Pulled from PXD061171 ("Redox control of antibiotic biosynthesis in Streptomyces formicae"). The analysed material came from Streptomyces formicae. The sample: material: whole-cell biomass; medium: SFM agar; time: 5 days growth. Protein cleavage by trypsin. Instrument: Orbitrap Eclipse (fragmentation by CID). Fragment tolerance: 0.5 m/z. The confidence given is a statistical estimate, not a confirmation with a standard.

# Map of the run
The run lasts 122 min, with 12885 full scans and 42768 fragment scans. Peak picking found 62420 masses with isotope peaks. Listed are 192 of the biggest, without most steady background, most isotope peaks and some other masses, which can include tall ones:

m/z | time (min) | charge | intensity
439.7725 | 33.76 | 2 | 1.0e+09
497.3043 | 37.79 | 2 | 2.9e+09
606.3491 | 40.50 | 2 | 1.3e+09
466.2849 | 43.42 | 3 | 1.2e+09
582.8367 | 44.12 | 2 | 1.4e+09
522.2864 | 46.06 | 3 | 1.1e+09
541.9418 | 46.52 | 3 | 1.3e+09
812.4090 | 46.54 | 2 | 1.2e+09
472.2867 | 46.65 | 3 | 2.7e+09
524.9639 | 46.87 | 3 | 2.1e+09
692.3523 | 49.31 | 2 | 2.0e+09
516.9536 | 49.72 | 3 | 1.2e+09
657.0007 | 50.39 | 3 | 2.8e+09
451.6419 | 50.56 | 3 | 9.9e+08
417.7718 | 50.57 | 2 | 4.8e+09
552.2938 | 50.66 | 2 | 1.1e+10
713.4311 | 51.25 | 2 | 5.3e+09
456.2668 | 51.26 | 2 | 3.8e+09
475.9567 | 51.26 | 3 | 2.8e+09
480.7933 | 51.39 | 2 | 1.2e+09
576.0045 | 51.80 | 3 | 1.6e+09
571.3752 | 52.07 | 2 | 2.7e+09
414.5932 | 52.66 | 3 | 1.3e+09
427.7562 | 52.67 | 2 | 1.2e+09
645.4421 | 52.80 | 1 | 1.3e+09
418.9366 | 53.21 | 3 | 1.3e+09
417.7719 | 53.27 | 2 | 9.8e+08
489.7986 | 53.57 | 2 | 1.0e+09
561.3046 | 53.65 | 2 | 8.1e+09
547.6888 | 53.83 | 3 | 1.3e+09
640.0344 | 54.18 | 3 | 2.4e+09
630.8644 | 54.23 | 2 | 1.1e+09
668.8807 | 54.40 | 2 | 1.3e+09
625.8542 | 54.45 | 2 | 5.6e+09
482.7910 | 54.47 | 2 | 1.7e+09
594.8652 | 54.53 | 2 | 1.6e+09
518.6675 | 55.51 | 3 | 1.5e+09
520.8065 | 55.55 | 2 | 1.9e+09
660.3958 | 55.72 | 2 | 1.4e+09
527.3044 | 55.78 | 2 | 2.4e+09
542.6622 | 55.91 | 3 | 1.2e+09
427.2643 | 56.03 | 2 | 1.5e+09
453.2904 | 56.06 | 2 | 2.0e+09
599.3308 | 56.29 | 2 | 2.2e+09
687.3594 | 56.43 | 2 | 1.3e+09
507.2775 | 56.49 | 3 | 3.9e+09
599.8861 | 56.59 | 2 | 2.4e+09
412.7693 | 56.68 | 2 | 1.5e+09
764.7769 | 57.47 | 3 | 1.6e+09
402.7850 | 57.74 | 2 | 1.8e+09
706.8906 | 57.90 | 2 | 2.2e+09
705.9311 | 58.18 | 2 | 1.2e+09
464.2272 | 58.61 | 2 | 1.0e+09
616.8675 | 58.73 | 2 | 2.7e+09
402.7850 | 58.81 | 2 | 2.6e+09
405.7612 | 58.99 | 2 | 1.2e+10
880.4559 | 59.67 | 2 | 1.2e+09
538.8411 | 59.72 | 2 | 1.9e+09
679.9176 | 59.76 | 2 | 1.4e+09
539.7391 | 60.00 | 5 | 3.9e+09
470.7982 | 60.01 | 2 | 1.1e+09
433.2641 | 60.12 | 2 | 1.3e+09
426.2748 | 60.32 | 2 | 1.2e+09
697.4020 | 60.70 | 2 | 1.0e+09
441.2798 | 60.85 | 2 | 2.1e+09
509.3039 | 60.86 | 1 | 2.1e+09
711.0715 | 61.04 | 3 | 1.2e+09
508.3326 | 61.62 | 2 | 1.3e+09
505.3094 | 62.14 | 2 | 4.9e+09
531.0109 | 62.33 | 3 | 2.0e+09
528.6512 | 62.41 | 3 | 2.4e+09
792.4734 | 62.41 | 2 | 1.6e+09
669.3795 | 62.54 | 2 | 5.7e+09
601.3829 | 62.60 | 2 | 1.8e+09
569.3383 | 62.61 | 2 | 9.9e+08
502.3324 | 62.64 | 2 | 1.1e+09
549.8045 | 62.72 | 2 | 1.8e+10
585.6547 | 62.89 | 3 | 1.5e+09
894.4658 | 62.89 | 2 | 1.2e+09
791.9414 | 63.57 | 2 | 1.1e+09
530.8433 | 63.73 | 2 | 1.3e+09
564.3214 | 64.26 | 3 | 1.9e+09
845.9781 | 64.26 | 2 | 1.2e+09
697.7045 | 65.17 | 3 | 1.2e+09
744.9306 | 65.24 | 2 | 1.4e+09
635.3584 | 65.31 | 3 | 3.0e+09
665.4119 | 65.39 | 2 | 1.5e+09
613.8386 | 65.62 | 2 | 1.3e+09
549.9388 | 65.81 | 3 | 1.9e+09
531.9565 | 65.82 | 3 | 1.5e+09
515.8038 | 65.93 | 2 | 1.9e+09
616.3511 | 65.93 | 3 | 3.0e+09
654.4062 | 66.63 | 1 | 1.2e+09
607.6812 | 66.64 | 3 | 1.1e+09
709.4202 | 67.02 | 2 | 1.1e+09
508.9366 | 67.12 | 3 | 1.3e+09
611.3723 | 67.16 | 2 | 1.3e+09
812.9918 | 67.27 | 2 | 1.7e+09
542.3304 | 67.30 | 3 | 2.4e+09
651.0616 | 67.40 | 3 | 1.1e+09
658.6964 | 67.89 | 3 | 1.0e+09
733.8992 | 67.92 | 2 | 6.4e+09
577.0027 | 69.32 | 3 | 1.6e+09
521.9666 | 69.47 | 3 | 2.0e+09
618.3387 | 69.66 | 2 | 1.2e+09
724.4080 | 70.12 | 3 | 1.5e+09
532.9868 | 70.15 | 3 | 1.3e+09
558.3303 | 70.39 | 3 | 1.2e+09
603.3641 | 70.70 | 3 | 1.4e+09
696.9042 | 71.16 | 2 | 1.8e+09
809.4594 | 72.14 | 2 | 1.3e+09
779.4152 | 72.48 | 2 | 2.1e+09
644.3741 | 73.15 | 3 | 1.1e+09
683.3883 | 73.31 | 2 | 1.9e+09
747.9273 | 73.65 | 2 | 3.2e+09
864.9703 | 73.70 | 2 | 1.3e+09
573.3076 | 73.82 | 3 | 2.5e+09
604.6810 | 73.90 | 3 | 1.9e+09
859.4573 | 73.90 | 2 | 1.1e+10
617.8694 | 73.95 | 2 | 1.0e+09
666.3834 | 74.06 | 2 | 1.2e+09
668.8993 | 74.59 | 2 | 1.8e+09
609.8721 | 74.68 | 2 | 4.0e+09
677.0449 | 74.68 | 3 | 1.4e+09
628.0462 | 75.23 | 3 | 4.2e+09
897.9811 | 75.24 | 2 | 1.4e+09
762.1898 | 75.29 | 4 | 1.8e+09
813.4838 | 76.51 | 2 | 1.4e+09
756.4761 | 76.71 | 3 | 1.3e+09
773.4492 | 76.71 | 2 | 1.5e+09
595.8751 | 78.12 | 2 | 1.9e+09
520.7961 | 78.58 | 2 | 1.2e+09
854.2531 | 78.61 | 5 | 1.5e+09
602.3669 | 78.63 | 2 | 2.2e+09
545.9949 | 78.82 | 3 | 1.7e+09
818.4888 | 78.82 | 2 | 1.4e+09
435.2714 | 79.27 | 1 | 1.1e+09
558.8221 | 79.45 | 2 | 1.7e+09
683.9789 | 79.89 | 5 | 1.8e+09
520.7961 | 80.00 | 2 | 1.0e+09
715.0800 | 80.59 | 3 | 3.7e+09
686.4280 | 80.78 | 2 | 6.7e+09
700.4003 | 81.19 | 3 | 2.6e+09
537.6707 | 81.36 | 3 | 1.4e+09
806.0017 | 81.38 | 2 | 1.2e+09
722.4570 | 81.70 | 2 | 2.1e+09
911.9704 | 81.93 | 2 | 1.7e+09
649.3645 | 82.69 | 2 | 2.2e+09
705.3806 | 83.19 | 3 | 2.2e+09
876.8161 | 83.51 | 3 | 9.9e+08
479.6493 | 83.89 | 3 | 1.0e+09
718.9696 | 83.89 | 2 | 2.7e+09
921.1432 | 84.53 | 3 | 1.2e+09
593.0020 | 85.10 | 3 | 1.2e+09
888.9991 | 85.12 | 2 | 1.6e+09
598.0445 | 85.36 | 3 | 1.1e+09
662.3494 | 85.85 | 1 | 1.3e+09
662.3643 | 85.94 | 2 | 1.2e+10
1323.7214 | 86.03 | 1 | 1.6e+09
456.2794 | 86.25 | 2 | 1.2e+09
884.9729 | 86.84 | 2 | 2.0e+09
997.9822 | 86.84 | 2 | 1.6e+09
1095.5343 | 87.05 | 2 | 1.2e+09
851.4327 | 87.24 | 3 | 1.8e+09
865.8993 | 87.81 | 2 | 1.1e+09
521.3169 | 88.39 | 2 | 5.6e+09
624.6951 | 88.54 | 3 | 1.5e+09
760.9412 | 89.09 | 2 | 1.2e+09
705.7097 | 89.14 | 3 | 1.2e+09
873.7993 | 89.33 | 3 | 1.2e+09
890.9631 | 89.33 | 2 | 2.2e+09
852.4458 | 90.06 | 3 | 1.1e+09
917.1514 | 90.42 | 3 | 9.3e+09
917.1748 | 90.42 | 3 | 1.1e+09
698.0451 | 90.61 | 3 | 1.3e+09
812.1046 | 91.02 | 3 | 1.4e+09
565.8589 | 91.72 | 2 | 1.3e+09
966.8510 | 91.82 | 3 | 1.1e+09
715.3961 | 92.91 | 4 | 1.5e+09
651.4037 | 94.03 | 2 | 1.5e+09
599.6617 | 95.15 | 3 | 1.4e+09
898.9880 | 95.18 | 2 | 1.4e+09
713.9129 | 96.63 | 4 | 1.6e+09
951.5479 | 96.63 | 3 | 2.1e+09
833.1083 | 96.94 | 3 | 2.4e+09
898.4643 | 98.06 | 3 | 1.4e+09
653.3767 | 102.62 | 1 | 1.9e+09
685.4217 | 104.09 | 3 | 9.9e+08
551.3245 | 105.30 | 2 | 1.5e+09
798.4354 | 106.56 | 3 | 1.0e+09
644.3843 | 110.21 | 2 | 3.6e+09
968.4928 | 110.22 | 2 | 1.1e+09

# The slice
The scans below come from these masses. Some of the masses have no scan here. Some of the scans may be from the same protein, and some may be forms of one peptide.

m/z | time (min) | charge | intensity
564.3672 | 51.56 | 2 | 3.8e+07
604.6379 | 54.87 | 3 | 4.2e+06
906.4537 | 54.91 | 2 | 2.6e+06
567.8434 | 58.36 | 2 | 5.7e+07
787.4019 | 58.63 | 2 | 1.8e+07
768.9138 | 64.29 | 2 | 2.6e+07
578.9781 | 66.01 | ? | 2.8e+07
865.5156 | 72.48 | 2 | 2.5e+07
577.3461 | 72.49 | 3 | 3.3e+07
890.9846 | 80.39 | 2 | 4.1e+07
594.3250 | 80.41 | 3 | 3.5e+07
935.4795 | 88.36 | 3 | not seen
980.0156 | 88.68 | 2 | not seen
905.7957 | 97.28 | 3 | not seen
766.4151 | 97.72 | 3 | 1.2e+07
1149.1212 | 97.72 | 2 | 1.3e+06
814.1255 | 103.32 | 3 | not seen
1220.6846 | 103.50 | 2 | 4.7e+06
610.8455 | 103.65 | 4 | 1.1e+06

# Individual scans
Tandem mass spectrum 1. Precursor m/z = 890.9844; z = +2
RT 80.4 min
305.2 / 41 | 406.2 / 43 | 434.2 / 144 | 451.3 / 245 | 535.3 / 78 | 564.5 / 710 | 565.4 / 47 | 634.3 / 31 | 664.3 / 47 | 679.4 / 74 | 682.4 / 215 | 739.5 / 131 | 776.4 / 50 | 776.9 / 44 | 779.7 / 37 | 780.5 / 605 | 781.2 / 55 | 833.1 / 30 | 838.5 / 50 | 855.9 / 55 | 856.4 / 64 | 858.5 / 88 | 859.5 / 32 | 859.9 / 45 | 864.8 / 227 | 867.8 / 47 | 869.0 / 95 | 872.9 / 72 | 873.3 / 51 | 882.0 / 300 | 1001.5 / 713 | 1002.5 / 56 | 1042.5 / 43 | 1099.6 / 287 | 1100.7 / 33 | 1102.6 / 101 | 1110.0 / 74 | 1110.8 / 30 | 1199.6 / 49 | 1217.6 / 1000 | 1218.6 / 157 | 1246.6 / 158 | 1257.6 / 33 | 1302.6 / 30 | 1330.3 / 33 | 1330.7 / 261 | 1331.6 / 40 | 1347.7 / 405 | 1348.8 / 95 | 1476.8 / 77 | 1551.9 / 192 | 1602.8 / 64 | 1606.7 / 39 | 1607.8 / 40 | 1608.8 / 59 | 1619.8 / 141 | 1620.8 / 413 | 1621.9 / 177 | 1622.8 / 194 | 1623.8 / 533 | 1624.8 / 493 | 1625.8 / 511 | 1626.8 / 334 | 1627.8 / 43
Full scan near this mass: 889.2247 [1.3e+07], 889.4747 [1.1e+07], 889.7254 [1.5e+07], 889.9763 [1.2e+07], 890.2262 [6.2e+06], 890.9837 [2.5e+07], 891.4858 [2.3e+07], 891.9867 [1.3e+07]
Assignment: (tmtpro)-ETFGFDTDLK(tmtpro) (0.99)
Protein: Nickel uptake regulation protein NUR / Ferric uptake regulation protein FUR (KY5_3784c, A0A291QAY9)
Explained peaks: 1217.6 b8, 1001.5 b6, 564.5 y2, 780.5 y4, 1347.7 y9, 882.0 precursor-H2O++, 1099.6 y7, 1330.7 b9, 451.3 y1, 682.4 b3, 1246.6 y8, 1218.6 b8 isotope, 434.2 b1, 739.5 b4, 1102.6 b7, 1348.8 y9 isotope, 858.5 a5, 535.3 b2, 679.4 y3, 1002.5 b6 isotope, 1199.6 b8-H2O, 664.3 b3-H2O, 565.4 y2 isotope, 406.2 a1, 1042.5 y6, 1331.6 b9 isotope, 1100.7 y7 isotope, 1302.6 a9

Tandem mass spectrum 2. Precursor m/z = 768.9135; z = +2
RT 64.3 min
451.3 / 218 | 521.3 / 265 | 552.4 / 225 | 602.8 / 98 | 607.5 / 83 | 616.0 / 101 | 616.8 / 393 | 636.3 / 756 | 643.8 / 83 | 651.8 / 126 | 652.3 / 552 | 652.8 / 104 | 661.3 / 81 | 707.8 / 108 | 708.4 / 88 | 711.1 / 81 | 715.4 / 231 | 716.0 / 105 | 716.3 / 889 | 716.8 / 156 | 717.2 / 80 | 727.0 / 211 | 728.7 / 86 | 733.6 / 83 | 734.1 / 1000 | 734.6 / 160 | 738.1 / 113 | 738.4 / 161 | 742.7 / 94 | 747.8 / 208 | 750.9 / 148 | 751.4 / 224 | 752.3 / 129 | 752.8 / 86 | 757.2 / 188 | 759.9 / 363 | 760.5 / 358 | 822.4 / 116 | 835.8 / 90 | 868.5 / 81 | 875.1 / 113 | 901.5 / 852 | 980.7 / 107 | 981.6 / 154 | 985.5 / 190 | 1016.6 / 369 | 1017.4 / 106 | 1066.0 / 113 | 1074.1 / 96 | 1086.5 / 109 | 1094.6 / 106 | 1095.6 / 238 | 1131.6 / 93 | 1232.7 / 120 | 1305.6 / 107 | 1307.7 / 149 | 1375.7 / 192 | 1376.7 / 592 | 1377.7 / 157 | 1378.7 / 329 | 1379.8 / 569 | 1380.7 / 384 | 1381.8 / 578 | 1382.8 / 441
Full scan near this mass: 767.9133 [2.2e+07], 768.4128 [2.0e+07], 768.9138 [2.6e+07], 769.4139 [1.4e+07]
Assignment: (tmtpro)-TDDWYTK(tmtpro) (0.99)
Protein: Oxidoreductase with transcriptional repressor domain (KY5_7169, A0A291QKY2)
Explained peaks: 901.5 y4, 636.3 b3, 1016.6 y5, 759.9 precursor-H2O++, 521.3 b2, 715.4 y3, 552.4 y2, 451.3 y1, 985.5 b5, 822.4 b4, 1086.5 b6, 1017.4 y5 isotope, 1131.6 y6

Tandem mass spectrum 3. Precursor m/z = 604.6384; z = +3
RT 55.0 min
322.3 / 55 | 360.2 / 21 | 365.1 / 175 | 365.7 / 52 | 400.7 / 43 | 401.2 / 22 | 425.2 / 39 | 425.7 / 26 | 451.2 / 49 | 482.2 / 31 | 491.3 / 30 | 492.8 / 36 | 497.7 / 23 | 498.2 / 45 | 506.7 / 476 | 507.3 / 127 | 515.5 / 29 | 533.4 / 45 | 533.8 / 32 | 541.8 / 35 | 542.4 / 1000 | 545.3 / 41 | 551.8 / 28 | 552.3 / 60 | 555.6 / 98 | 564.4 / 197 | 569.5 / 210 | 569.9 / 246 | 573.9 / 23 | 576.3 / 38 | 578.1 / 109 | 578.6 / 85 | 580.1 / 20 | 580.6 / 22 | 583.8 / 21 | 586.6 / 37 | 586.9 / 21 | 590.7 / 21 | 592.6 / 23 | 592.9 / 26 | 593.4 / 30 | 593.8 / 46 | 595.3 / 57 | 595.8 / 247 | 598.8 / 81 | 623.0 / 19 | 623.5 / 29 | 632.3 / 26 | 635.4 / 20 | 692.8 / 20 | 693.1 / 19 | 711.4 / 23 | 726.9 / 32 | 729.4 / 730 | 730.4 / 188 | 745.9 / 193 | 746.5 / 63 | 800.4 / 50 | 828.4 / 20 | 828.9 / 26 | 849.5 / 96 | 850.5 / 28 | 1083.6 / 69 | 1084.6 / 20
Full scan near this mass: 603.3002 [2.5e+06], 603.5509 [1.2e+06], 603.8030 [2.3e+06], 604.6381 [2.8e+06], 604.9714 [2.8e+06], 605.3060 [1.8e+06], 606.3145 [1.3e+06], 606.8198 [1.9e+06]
Assignment: (tmtpro)-FNGPEYAPSNAGQR (0.99)
Protein: Octanoyltransferase (lipB, A0A291Q6M3)
Explained peaks: 542.4 b7++, 729.4 y7, 506.7 b6++, 730.4 y7 isotope, 365.1 y7++, 849.5 b5, 598.8 precursor-H2O+++, 1083.6 b7, 800.4 y8, 400.7 y8++, 545.3 y5, 623.5 b3, 850.5 b5 isotope, 632.3 y6, 360.2 y3, 1084.6 b7 isotope

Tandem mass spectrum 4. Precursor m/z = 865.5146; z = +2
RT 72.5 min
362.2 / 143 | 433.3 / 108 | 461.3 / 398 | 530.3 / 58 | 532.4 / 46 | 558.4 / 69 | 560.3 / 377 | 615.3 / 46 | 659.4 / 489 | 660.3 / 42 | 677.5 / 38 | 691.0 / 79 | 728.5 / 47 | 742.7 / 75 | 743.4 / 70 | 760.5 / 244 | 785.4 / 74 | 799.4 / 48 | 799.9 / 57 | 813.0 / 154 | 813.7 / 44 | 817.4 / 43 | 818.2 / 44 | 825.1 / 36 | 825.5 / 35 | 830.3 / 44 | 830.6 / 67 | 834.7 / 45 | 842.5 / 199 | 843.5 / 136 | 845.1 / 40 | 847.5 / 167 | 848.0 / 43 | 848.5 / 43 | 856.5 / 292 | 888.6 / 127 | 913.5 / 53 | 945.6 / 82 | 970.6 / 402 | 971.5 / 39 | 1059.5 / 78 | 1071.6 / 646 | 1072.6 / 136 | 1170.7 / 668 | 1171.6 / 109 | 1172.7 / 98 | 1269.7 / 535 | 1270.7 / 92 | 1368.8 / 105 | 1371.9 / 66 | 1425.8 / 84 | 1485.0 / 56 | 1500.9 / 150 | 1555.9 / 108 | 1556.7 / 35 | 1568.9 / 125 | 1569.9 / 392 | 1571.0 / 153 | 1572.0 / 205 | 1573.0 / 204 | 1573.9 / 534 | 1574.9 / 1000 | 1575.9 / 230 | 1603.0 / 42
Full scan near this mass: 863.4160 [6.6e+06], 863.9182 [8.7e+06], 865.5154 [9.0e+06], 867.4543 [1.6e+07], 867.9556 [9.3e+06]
Assignment: (tmtpro)-GVVVTGAGGGIGAALAR (0.99)
Protein: L-fuco-beta-pyranose dehydrogenase (KY5_1552c, A0A291Q474)
Explained peaks: 1170.7 y14, 1071.6 y13, 1269.7 y15, 659.4 b4, 970.6 y12, 461.3 b2, 560.3 b3, 856.5 precursor-H2O++, 760.5 b5, 842.5 y10, 362.2 b1, 843.5 y10 isotope, 1072.6 y13 isotope, 888.6 b7, 1171.6 y14 isotope, 1555.9 b16, 433.3 a2, 1368.8 y16, 1172.7 b11, 1270.7 y15 isotope, 945.6 b8, 1059.5 b10, 785.4 y9, 558.4 y6, 1371.9 b14, 1485.0 b15, 913.5 y11, 799.4 b6-H2O, 728.5 y8, 532.4 a3, 817.4 b6, 660.3 b4 isotope, 971.5 y12 isotope, 825.5 y10-NH3, 1556.7 b16 isotope

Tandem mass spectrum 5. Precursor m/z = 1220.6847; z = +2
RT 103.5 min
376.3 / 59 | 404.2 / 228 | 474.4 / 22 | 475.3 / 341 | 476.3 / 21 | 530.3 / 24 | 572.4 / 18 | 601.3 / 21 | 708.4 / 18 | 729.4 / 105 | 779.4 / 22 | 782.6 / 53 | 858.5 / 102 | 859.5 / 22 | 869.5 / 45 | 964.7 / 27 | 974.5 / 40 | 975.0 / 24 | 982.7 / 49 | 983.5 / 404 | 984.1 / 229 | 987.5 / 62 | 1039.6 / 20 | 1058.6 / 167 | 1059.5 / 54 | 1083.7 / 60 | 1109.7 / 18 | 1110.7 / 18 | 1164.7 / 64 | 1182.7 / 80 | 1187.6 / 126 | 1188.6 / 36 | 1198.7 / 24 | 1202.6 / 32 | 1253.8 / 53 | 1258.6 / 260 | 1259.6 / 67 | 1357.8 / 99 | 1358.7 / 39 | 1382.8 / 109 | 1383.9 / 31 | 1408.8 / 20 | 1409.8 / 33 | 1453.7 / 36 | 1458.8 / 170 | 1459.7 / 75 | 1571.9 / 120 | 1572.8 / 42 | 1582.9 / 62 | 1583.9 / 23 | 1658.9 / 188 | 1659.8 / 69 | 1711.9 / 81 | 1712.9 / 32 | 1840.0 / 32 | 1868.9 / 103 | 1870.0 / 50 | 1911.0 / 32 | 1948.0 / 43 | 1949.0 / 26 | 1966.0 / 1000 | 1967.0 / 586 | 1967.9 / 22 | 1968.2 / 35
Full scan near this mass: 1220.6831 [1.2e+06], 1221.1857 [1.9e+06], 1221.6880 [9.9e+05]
Assignment: (tmtpro)-VAPPLSLTVAEAEEGAAILER (0.99)
Protein: alanine--glyoxylate transaminase (KY5_6702, A0A291QIU6)
Explained peaks: 1966.0 y19, 1967.0 y19 isotope, 983.5 y19++, 475.3 b2, 1258.6 y12, 404.2 b1, 1658.9 y16, 1458.8 y14, 1058.6 y10, 1187.6 y11, 1571.9 y15, 1382.8 b11, 729.4 y7, 1868.9 y18, 858.5 y8, 1357.8 y13, 1711.9 b14, 1182.7 b9, 1459.7 y14 isotope, 1659.8 y16 isotope, 1259.6 y12 isotope, 1164.7 b9-H2O, 1582.9 b13, 987.5 y9, 1083.7 b8, 376.3 a1, 1059.5 y10 isotope, 1253.8 b10, 782.6 b5, 1870.0 y18 isotope, 982.7 b7, 869.5 b6, 1948.0 y19-H2O, 1572.8 y15 isotope, 1358.7 y13 isotope, 1453.7 b12, 1188.6 y11 isotope, 1840.0 b16, 1911.0 b17, 1712.9 b14 isotope, 1383.9 b11 isotope, 964.7 b7-H2O, 530.3 y4, 1583.9 b13 isotope, 859.5 y8 isotope, 476.3 b2 isotope, 601.3 y5, 572.4 b3

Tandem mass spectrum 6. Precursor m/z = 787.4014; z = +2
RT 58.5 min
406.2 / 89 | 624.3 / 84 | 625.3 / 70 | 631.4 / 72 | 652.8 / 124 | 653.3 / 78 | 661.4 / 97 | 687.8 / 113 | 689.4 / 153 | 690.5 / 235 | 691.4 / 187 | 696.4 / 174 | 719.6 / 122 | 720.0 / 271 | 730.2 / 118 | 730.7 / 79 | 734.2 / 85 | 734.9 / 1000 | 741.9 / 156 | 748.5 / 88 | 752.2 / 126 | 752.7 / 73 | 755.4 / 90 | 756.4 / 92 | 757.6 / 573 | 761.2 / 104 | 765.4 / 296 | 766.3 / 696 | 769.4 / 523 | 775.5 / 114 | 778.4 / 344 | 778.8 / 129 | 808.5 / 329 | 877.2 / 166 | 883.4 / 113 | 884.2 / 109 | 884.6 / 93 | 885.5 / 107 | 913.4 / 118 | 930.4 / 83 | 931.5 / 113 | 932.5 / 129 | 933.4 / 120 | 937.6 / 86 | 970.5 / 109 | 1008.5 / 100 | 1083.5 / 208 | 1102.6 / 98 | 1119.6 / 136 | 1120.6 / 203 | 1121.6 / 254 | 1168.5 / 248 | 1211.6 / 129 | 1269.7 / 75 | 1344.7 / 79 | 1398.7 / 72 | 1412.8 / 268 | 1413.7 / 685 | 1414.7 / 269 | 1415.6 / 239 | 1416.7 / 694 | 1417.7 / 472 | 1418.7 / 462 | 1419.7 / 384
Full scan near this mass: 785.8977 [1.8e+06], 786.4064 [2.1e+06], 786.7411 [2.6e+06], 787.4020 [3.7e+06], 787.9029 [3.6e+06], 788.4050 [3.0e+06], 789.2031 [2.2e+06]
Assignment: (tmtpro)-TC(cam)AEFGLQTSR (0.99)
Protein: Octanoyltransferase (lipB, A0A291Q6M3)
Explained peaks: 766.3 b4, 778.4 precursor-H2O++, 808.5 y7, 1168.5 y10, 1083.5 b7, 1211.6 b8, 913.4 b5, 970.5 b6, 1008.5 y9, 661.4 y6, 406.2 b1, 937.6 y8

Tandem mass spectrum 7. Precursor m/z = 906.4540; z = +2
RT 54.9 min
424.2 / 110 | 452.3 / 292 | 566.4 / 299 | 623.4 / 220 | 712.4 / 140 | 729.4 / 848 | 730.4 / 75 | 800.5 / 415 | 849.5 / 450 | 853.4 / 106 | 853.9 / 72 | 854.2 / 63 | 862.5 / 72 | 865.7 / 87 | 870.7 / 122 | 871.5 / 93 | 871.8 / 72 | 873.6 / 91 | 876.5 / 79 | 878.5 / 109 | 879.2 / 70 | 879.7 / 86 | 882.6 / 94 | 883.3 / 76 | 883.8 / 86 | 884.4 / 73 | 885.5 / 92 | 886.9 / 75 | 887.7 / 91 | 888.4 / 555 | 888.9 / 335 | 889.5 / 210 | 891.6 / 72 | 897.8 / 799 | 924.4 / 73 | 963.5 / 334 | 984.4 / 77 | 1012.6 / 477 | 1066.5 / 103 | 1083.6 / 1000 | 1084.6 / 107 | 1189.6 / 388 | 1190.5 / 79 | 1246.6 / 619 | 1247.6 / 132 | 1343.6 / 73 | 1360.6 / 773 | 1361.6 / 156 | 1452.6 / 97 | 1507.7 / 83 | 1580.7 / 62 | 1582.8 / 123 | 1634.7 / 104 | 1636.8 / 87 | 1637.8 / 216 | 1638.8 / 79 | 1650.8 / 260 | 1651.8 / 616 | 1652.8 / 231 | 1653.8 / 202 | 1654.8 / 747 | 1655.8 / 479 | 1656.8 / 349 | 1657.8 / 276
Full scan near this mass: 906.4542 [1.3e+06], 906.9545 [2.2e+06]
Same neutral mass as scan 3, at another charge and at about the same time. The peaks in common include scan 3's b3, b5, b7, y7 and y8.
Assignment: (tmtpro)-FNGPEYAPSNAGQR (0.99)
Protein: Octanoyltransferase (lipB, A0A291Q6M3)
Explained peaks: 1083.6 b7, 729.4 y7, 897.8 precursor-H2O++, 1360.6 y13, 1246.6 y12, 1012.6 b6, 849.5 b5, 800.5 y8, 1189.6 y11, 963.5 y9, 566.4 b2, 452.3 b1, 623.4 b3, 1637.8 b13, 1361.6 y13 isotope, 712.4 y7-NH3, 1247.6 y12 isotope, 424.2 a1, 1084.6 b7 isotope, 1066.5 b7-NH3, 1452.6 b11, 1638.8 b13 isotope, 1190.5 y11 isotope, 984.4 a6, 730.4 y7 isotope, 1343.6 y13-NH3

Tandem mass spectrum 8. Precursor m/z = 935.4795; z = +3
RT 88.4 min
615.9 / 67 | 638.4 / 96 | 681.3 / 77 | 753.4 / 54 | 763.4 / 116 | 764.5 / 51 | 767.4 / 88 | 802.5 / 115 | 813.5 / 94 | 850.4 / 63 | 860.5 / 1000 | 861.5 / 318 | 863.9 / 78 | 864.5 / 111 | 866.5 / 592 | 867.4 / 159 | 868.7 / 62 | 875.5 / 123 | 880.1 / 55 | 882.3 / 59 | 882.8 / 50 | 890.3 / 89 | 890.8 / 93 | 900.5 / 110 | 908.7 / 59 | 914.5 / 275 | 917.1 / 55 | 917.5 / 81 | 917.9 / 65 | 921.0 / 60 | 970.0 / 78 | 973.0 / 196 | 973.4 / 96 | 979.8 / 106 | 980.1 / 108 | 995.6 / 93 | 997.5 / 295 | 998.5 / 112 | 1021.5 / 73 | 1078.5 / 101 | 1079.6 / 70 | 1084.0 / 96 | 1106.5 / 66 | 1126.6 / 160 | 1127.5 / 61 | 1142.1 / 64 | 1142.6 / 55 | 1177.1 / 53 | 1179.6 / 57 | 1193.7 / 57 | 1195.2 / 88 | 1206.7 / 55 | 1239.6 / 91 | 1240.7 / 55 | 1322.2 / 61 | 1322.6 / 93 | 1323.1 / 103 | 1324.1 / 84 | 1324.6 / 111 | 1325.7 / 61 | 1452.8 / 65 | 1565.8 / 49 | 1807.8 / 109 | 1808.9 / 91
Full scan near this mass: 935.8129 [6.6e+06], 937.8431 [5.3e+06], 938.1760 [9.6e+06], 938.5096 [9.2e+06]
Assignment: (tmtpro)-FADEVPDTC(cam)LLLEHPPVYTAGR (0.99)
Protein: Octanoyltransferase (lipB, A0A291Q6M3)
Explained peaks: 860.5 y8, 866.5 b5, 861.5 y8 isotope, 997.5 y9, 973.0 b14++, 1126.6 y10, 867.4 b5 isotope, 763.4 y7, 998.5 y9 isotope, 1807.8 b13, 1078.5 b7, 1084.0 y19++, 638.4 b3, 813.5 y14++, 1322.6 b9-NH3, 1808.9 b13 isotope, 1239.6 y11, 767.4 b4, 863.9 y15++, 970.0 y17++, 1021.5 b15++, 1079.6 b7 isotope, 1452.8 b10, 1127.5 y10 isotope, 1179.6 b8, 1240.7 y11 isotope, 1177.1 y21++, 764.5 y7 isotope, 1565.8 b11

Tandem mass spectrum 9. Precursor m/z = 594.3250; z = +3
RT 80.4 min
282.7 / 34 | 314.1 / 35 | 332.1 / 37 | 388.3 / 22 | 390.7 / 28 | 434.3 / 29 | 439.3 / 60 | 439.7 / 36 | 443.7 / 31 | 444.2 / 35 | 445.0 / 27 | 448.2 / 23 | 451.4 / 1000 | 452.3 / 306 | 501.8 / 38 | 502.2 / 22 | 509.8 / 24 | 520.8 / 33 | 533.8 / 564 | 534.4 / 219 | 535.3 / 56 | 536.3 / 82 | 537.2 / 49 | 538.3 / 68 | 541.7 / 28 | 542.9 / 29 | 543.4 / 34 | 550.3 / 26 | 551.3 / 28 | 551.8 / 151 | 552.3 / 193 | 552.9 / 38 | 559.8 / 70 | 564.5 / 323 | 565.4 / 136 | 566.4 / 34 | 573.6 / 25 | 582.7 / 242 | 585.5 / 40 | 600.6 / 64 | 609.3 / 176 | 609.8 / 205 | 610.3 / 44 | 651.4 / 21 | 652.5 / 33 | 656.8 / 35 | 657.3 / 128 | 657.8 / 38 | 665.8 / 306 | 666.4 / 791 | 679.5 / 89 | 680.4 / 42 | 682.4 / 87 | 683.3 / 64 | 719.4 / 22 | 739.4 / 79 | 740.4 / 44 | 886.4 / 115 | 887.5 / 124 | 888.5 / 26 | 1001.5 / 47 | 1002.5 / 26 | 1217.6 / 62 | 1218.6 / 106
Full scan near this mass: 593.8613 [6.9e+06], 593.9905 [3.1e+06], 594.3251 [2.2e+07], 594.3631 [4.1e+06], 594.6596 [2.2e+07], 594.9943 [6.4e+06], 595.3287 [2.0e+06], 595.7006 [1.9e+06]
The same neutral mass as scan 1, in a different charge state and at about the same time. Shared peaks include scan 1's b3, b4, b6, b8, y1, y2 and y3.
Assignment: (tmtpro)-ETFGFDTDLK(tmtpro) (0.99)
Protein: Nickel uptake regulation protein NUR / Ferric uptake regulation protein FUR (KY5_3784c, A0A291QAY9)
Explained peaks: 451.4 y1, 564.5 y2, 452.3 y1 isotope, 665.8 b9++, 609.3 b8++, 551.8 b7++, 565.4 y2 isotope, 657.3 b9-H2O++ or b9-NH3++, 886.4 b5, 679.5 y3, 682.4 b3, 739.4 b4, 1217.6 b8, 1001.5 b6, 740.4 b4 isotope, 680.4 y3 isotope, 443.7 b5++, 1002.5 b6 isotope, 550.3 y7++, 448.2 y5++

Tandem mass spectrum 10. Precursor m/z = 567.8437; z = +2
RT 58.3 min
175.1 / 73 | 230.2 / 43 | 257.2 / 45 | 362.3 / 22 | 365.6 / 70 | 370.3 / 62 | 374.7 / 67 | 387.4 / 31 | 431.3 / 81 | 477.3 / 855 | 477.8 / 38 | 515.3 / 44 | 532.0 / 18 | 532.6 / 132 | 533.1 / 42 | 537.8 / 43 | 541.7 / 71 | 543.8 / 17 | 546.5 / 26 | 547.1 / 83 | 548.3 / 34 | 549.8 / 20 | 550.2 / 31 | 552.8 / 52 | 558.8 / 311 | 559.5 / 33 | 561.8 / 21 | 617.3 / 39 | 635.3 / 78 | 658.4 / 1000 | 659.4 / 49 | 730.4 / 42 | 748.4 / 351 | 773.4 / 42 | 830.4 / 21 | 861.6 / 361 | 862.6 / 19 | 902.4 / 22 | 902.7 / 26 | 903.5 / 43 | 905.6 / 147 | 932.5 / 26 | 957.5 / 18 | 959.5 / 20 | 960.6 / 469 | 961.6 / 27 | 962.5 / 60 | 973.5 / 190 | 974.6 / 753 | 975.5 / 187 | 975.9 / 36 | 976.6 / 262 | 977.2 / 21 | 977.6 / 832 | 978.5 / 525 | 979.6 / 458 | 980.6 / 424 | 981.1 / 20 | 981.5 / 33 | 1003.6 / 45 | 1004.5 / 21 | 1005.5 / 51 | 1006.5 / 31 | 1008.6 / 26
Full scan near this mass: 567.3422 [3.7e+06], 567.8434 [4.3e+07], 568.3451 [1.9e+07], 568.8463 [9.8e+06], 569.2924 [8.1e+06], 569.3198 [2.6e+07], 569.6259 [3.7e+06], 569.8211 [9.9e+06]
Assignment: (tmtpro)-GDASILVR (0.50); else (tmtpro)-GDASLIVR (0.50)
Protein: L-fuco-beta-pyranose dehydrogenase (KY5_1552c, A0A291Q474)
Explained peaks (top candidate): 658.4 y6, 477.3 b2, 960.6 b7, 861.6 b6, 748.4 b5, 558.8 precursor-H2O++, 635.3 b4, 175.1 y1, 370.3 y3-NH3, 659.4 y6 isotope, 257.2 y2-NH3, 730.4 b5-H2O, 773.4 y7, 617.3 b4-H2O, 548.3 b3, 961.6 b7 isotope, 362.3 b1, 862.6 b6 isotope

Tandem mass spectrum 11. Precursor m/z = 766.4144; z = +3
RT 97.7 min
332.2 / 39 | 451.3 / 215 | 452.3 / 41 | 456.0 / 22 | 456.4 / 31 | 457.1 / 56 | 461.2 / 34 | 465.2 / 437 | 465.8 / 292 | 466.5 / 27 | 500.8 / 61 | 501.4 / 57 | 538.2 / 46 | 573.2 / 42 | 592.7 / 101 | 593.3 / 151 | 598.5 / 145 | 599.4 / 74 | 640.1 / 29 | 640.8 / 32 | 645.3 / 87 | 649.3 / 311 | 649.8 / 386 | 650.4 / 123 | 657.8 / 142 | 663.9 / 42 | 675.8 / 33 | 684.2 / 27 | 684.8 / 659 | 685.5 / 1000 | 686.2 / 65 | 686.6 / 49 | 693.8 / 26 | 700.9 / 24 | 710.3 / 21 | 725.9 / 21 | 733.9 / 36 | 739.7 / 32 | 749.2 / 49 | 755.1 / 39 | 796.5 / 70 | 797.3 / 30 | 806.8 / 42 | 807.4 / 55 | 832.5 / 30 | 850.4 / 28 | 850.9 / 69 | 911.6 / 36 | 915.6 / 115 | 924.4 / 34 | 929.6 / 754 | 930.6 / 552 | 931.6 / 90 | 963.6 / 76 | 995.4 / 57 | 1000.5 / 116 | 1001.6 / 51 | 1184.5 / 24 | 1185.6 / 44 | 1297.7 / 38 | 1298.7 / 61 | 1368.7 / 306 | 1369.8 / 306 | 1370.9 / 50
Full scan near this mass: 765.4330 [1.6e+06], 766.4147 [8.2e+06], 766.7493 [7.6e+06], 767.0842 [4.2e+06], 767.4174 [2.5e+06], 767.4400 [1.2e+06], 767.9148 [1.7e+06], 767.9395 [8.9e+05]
Assignment: (tmtpro)-SGSLFDSGELAPFSFK(tmtpro) (0.99)
Protein: Ccs1/ResB-related putative cytochrome C-type biogenesis protein (KY5_4591, A0A291QD43)
Explained peaks: 685.5 y3, 929.6 y5, 684.8 b11++, 930.6 y5 isotope, 465.2 y5++, 649.3 b4 or b10++, 1368.7 b11, 1369.8 b11 isotope, 451.3 y1, 593.3 b9++, 598.5 y2, 1000.5 y6, 599.4 y2 isotope, 796.5 b5, 500.8 y6++, 1001.6 y6 isotope, 452.3 y1 isotope, 1297.7 b10, 832.5 y4, 850.4 b14++, 693.8 y10++, 1184.5 b9

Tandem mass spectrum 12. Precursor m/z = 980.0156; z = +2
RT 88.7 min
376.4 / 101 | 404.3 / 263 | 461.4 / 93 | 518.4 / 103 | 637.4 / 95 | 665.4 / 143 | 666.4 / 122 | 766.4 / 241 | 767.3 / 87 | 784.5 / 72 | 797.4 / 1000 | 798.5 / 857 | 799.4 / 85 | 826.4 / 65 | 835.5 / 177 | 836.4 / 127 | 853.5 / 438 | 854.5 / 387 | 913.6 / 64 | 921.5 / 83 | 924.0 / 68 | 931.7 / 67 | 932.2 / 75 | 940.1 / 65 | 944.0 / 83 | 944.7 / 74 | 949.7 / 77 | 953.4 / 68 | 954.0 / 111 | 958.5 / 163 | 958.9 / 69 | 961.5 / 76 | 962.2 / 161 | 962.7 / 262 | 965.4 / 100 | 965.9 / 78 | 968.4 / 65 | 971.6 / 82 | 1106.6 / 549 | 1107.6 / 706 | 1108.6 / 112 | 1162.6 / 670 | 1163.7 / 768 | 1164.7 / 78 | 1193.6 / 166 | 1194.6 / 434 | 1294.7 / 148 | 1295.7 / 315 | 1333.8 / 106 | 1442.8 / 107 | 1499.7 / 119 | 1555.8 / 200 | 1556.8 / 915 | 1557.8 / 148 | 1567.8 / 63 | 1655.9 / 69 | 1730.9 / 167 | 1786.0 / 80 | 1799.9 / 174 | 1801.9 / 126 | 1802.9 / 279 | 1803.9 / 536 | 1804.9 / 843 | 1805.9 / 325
Assignment: (tmtpro)-VGGFTSPPDGLYAAFR (0.90)
Protein: alanine--glyoxylate transaminase (KY5_6702, A0A291QIU6)
Explained peaks: 797.4 y7, 1162.6 b9, 1106.6 y10, 853.5 b6, 404.3 b1, 766.4 b5, 1555.8 y15, 835.5 b6-H2O, 1193.6 y11, 1294.7 y12, 665.4 b4, 518.4 b3, 376.4 a1, 637.4 a4, 461.4 b2, 767.3 b5 isotope

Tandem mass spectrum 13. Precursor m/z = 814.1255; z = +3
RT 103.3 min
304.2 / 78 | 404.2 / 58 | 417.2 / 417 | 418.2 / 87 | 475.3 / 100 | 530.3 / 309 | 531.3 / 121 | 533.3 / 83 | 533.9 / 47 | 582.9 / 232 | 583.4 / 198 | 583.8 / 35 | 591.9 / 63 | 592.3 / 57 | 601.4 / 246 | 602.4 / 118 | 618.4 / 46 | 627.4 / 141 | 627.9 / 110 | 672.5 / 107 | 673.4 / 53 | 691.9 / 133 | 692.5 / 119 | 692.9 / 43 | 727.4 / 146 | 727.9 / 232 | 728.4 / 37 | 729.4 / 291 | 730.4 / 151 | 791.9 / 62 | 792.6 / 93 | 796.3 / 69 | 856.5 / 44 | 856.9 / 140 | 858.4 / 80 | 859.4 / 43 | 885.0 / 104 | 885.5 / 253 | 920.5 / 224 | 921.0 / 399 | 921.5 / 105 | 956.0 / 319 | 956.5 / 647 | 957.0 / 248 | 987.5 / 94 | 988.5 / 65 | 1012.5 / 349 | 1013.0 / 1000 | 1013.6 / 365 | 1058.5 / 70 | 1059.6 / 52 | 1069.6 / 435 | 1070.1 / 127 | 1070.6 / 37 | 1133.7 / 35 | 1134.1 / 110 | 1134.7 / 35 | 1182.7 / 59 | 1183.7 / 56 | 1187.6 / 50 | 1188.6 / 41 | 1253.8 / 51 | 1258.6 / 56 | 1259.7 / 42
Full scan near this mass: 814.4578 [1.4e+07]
The same neutral mass as scan 5, at another charge and at about the same time. The peaks in common include scan 5's y4, y5, y7, y8, y9, y10, y11 and y12.
Assignment: (tmtpro)-VAPPLSLTVAEAEEGAAILER (0.99)
Protein: alanine--glyoxylate transaminase (KY5_6702, A0A291QIU6)
Explained peaks: 1013.0 b18++, 956.5 b17++, 1069.6 b19++, 417.2 y3, 921.0 b16++, 530.3 y4, 729.4 y7, 601.4 y5, 727.9 b12++, 583.4 y5-H2O, 730.4 y7 isotope, 627.4 b10++, 856.9 b14++, 691.9 b11++, 531.3 y4 isotope, 602.4 y5 isotope, 672.5 y6, 885.0 b15++, 475.3 b2, 987.5 y9, 418.2 y3 isotope, 858.4 y8, 304.2 y2, 1058.5 y10, 988.5 y9 isotope, 791.9 b13++, 1182.7 b9, 404.2 b1, 1258.6 y12, 673.4 y6 isotope, 1059.6 y10 isotope, 1253.8 b10, 1187.6 y11, 618.4 b10-H2O++, 859.4 y8 isotope, 1259.7 y12 isotope, 1188.6 y11 isotope, 1133.7 b20++

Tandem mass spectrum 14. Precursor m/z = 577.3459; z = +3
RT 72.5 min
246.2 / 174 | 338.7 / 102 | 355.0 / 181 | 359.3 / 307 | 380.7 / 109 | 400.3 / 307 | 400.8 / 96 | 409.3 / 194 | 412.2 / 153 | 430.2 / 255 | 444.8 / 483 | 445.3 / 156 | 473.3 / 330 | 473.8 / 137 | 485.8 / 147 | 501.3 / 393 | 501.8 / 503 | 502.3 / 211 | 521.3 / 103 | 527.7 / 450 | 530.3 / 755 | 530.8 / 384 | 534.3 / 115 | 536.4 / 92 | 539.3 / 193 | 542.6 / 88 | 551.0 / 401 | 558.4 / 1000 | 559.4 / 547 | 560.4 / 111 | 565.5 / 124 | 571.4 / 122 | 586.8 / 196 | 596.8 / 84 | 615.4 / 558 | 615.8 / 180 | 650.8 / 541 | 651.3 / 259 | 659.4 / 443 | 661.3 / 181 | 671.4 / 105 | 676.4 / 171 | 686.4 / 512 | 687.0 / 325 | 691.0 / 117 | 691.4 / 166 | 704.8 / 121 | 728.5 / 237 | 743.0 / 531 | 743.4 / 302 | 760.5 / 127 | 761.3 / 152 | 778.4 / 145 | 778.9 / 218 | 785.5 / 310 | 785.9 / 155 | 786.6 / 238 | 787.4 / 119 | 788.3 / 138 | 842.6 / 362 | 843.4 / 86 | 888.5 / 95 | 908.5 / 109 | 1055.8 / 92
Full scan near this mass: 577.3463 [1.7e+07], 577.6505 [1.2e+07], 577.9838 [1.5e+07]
Same neutral mass as scan 4, in a different charge state and at about the same time. The peaks in common include scan 4's b4, b5, b7, y6, y8, y9 and y10.
Assignment: (tmtpro)-GVVVTGAGGGIGAALAR (0.99)
Protein: L-fuco-beta-pyranose dehydrogenase (KY5_1552c, A0A291Q474)
Explained peaks: 558.4 y6, 530.3 b10++, 615.4 b12++, 650.8 b13++, 743.0 b15++, 686.4 b14++, 501.8 b9++, 659.4 b4, 501.3 y5, 842.6 y10, 473.3 b8++, 785.5 y9, 359.3 y3, 430.2 y4, 728.5 y8, 778.9 b16++, 586.8 b11++, 246.2 y2, 485.8 y12++, 760.5 b5, 571.4 precursor-H2O+++, 671.4 y7, 888.5 b7, 536.4 y13++, 843.4 y10 isotope

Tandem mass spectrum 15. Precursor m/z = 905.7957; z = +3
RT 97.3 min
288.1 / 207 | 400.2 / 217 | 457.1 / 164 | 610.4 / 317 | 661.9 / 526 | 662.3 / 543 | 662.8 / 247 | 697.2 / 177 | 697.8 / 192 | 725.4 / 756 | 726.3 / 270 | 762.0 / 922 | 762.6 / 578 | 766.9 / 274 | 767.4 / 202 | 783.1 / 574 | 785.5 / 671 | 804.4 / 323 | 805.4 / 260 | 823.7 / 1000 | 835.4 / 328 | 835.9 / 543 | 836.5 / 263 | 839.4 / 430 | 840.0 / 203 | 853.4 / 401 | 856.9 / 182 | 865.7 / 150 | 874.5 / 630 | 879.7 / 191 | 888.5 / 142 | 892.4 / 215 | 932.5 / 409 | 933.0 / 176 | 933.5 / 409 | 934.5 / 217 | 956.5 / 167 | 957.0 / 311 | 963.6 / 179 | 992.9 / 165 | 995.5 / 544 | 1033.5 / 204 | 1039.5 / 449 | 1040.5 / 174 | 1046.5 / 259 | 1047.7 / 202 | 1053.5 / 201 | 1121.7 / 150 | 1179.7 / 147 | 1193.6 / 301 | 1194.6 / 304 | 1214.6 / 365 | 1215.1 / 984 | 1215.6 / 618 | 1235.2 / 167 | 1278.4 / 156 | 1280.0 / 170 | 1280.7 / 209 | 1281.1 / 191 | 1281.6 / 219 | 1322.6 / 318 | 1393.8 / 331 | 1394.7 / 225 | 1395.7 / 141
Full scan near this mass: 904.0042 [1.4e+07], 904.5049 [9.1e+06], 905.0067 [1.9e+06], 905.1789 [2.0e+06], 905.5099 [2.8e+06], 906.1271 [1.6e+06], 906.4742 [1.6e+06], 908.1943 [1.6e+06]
Assignment: (tmtpro)-SRGPYAALSDAEFIEAC(cam)VADLR (0.90)
Protein: alanine--glyoxylate transaminase (KY5_6702, A0A291QIU6)
Explained peaks: 1215.1 b20++, 762.0 b12++, 835.9 b13++, 661.9 y11++ or b10++, 933.5 y8, 1393.8 b11 or y12, 804.4 y7, 1322.6 y11, 957.0 b15++, 1193.6 y10, 1046.5 y9, 934.5 y8 isotope, 892.4 b14++, 288.1 y2, 1047.7 y9 isotope, 697.2 y12++ or b11++, 1121.7 b18++, 1179.7 a9

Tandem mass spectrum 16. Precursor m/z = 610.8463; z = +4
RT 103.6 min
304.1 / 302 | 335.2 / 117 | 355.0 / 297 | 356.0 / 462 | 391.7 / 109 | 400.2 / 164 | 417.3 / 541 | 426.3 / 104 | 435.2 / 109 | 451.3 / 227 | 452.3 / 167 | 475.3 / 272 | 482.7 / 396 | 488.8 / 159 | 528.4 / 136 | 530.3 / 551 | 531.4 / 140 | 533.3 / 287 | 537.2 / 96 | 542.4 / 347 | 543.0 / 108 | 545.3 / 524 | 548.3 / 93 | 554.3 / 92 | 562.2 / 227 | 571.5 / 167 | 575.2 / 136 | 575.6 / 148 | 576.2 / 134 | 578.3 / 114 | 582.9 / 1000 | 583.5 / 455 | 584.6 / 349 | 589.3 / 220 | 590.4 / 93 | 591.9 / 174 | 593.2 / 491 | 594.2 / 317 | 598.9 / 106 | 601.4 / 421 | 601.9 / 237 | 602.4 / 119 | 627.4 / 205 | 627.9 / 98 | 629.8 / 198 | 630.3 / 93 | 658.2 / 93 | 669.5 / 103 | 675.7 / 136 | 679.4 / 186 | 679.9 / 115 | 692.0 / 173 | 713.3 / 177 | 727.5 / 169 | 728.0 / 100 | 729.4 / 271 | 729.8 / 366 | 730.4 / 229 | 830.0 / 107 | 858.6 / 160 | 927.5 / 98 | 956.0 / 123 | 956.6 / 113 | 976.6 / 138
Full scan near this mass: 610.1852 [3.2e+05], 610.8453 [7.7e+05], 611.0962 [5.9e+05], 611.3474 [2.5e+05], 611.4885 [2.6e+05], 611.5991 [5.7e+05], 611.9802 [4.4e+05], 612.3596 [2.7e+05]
Same neutral mass as scan 5, at another charge and at about the same time. Recurring here: scan 5's b2, y4, y5, y7 and y8.
Assignment: (tmtpro)-VAPPLSLTVAEAEEGAAILER (0.99)
Protein: alanine--glyoxylate transaminase (KY5_6702, A0A291QIU6)
Explained peaks: 530.3 y4, 417.3 y3, 601.4 y5, 729.8 y14++, 304.1 y2, 475.3 b2, 729.4 y7, 627.4 b10++, 629.8 y12++, 679.4 y13++, 692.0 b11++, 727.5 b12++, 400.2 y3-NH3, 858.6 y8, 531.4 y4 isotope, 956.0 b17++, 830.0 y16++, 669.5 b4

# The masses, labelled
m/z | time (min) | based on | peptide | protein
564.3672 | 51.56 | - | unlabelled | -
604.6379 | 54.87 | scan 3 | (tmtpro)-FNGPEYAPSNAGQR | lipB
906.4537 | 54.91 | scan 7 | (tmtpro)-FNGPEYAPSNAGQR | lipB
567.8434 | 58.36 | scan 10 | (tmtpro)-GDASILVR (I or L uncertain) | L-fuco-beta-pyranose dehydrogenase (A0A291Q474)
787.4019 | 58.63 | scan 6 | (tmtpro)-TC(cam)AEFGLQTSR | lipB
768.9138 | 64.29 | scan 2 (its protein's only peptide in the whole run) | (tmtpro)-TDDWYTK(tmtpro) | Oxidoreductase with transcriptional repressor domain (A0A291QKY2) (rests on one peptide)
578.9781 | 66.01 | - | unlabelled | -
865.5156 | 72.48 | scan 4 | (tmtpro)-GVVVTGAGGGIGAALAR | L-fuco-beta-pyranose dehydrogenase (A0A291Q474)
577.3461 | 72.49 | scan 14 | (tmtpro)-GVVVTGAGGGIGAALAR | L-fuco-beta-pyranose dehydrogenase (A0A291Q474)
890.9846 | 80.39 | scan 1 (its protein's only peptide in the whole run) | (tmtpro)-ETFGFDTDLK(tmtpro) | Nickel uptake regulation protein NUR / Ferric uptake regulation protein FUR (A0A291QAY9) (rests on one peptide)
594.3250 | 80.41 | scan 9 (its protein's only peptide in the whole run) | (tmtpro)-ETFGFDTDLK(tmtpro) | Nickel uptake regulation protein NUR / Ferric uptake regulation protein FUR (A0A291QAY9) (rests on one peptide)
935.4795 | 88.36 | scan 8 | (tmtpro)-FADEVPDTC(cam)LLLEHPPVYTAGR | lipB
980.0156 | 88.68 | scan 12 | (tmtpro)-VGGFTSPPDGLYAAFR | alanine--glyoxylate transaminase (A0A291QIU6)
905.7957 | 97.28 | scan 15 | (tmtpro)-SRGPYAALSDAEFIEAC(cam)VADLR | alanine--glyoxylate transaminase (A0A291QIU6)
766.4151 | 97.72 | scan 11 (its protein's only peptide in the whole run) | (tmtpro)-SGSLFDSGELAPFSFK(tmtpro) | Ccs1/ResB-related putative cytochrome C-type biogenesis protein (A0A291QD43) (rests on one peptide)
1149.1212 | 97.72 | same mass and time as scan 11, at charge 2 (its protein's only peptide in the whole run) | (tmtpro)-SGSLFDSGELAPFSFK(tmtpro) | Ccs1/ResB-related putative cytochrome C-type biogenesis protein (A0A291QD43) (rests on one peptide)
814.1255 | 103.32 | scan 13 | (tmtpro)-VAPPLSLTVAEAEEGAAILER | alanine--glyoxylate transaminase (A0A291QIU6)
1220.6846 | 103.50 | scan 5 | (tmtpro)-VAPPLSLTVAEAEEGAAILER | alanine--glyoxylate transaminase (A0A291QIU6)
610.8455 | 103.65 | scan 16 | (tmtpro)-VAPPLSLTVAEAEEGAAILER | alanine--glyoxylate transaminase (A0A291QIU6)

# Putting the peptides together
- Scans 3, 6, 7 and 8: 3 peptides of Octanoyltransferase (lipB, A0A291Q6M3). These scans cover residues 33-54, 113-123 and 163-176 of its 265 residues.
- Scans 4, 10 and 14: 2 peptides of L-fuco-beta-pyranose dehydrogenase (KY5_1552c, A0A291Q474). These scans cover residues 8-24 and 57-64 of its 254 residues.
- Scans 5, 12, 13, 15 and 16: 3 peptides of alanine--glyoxylate transaminase (KY5_6702, A0A291QIU6). These scans cover residues 170-191, 212-227 and 402-422 of its 429 residues.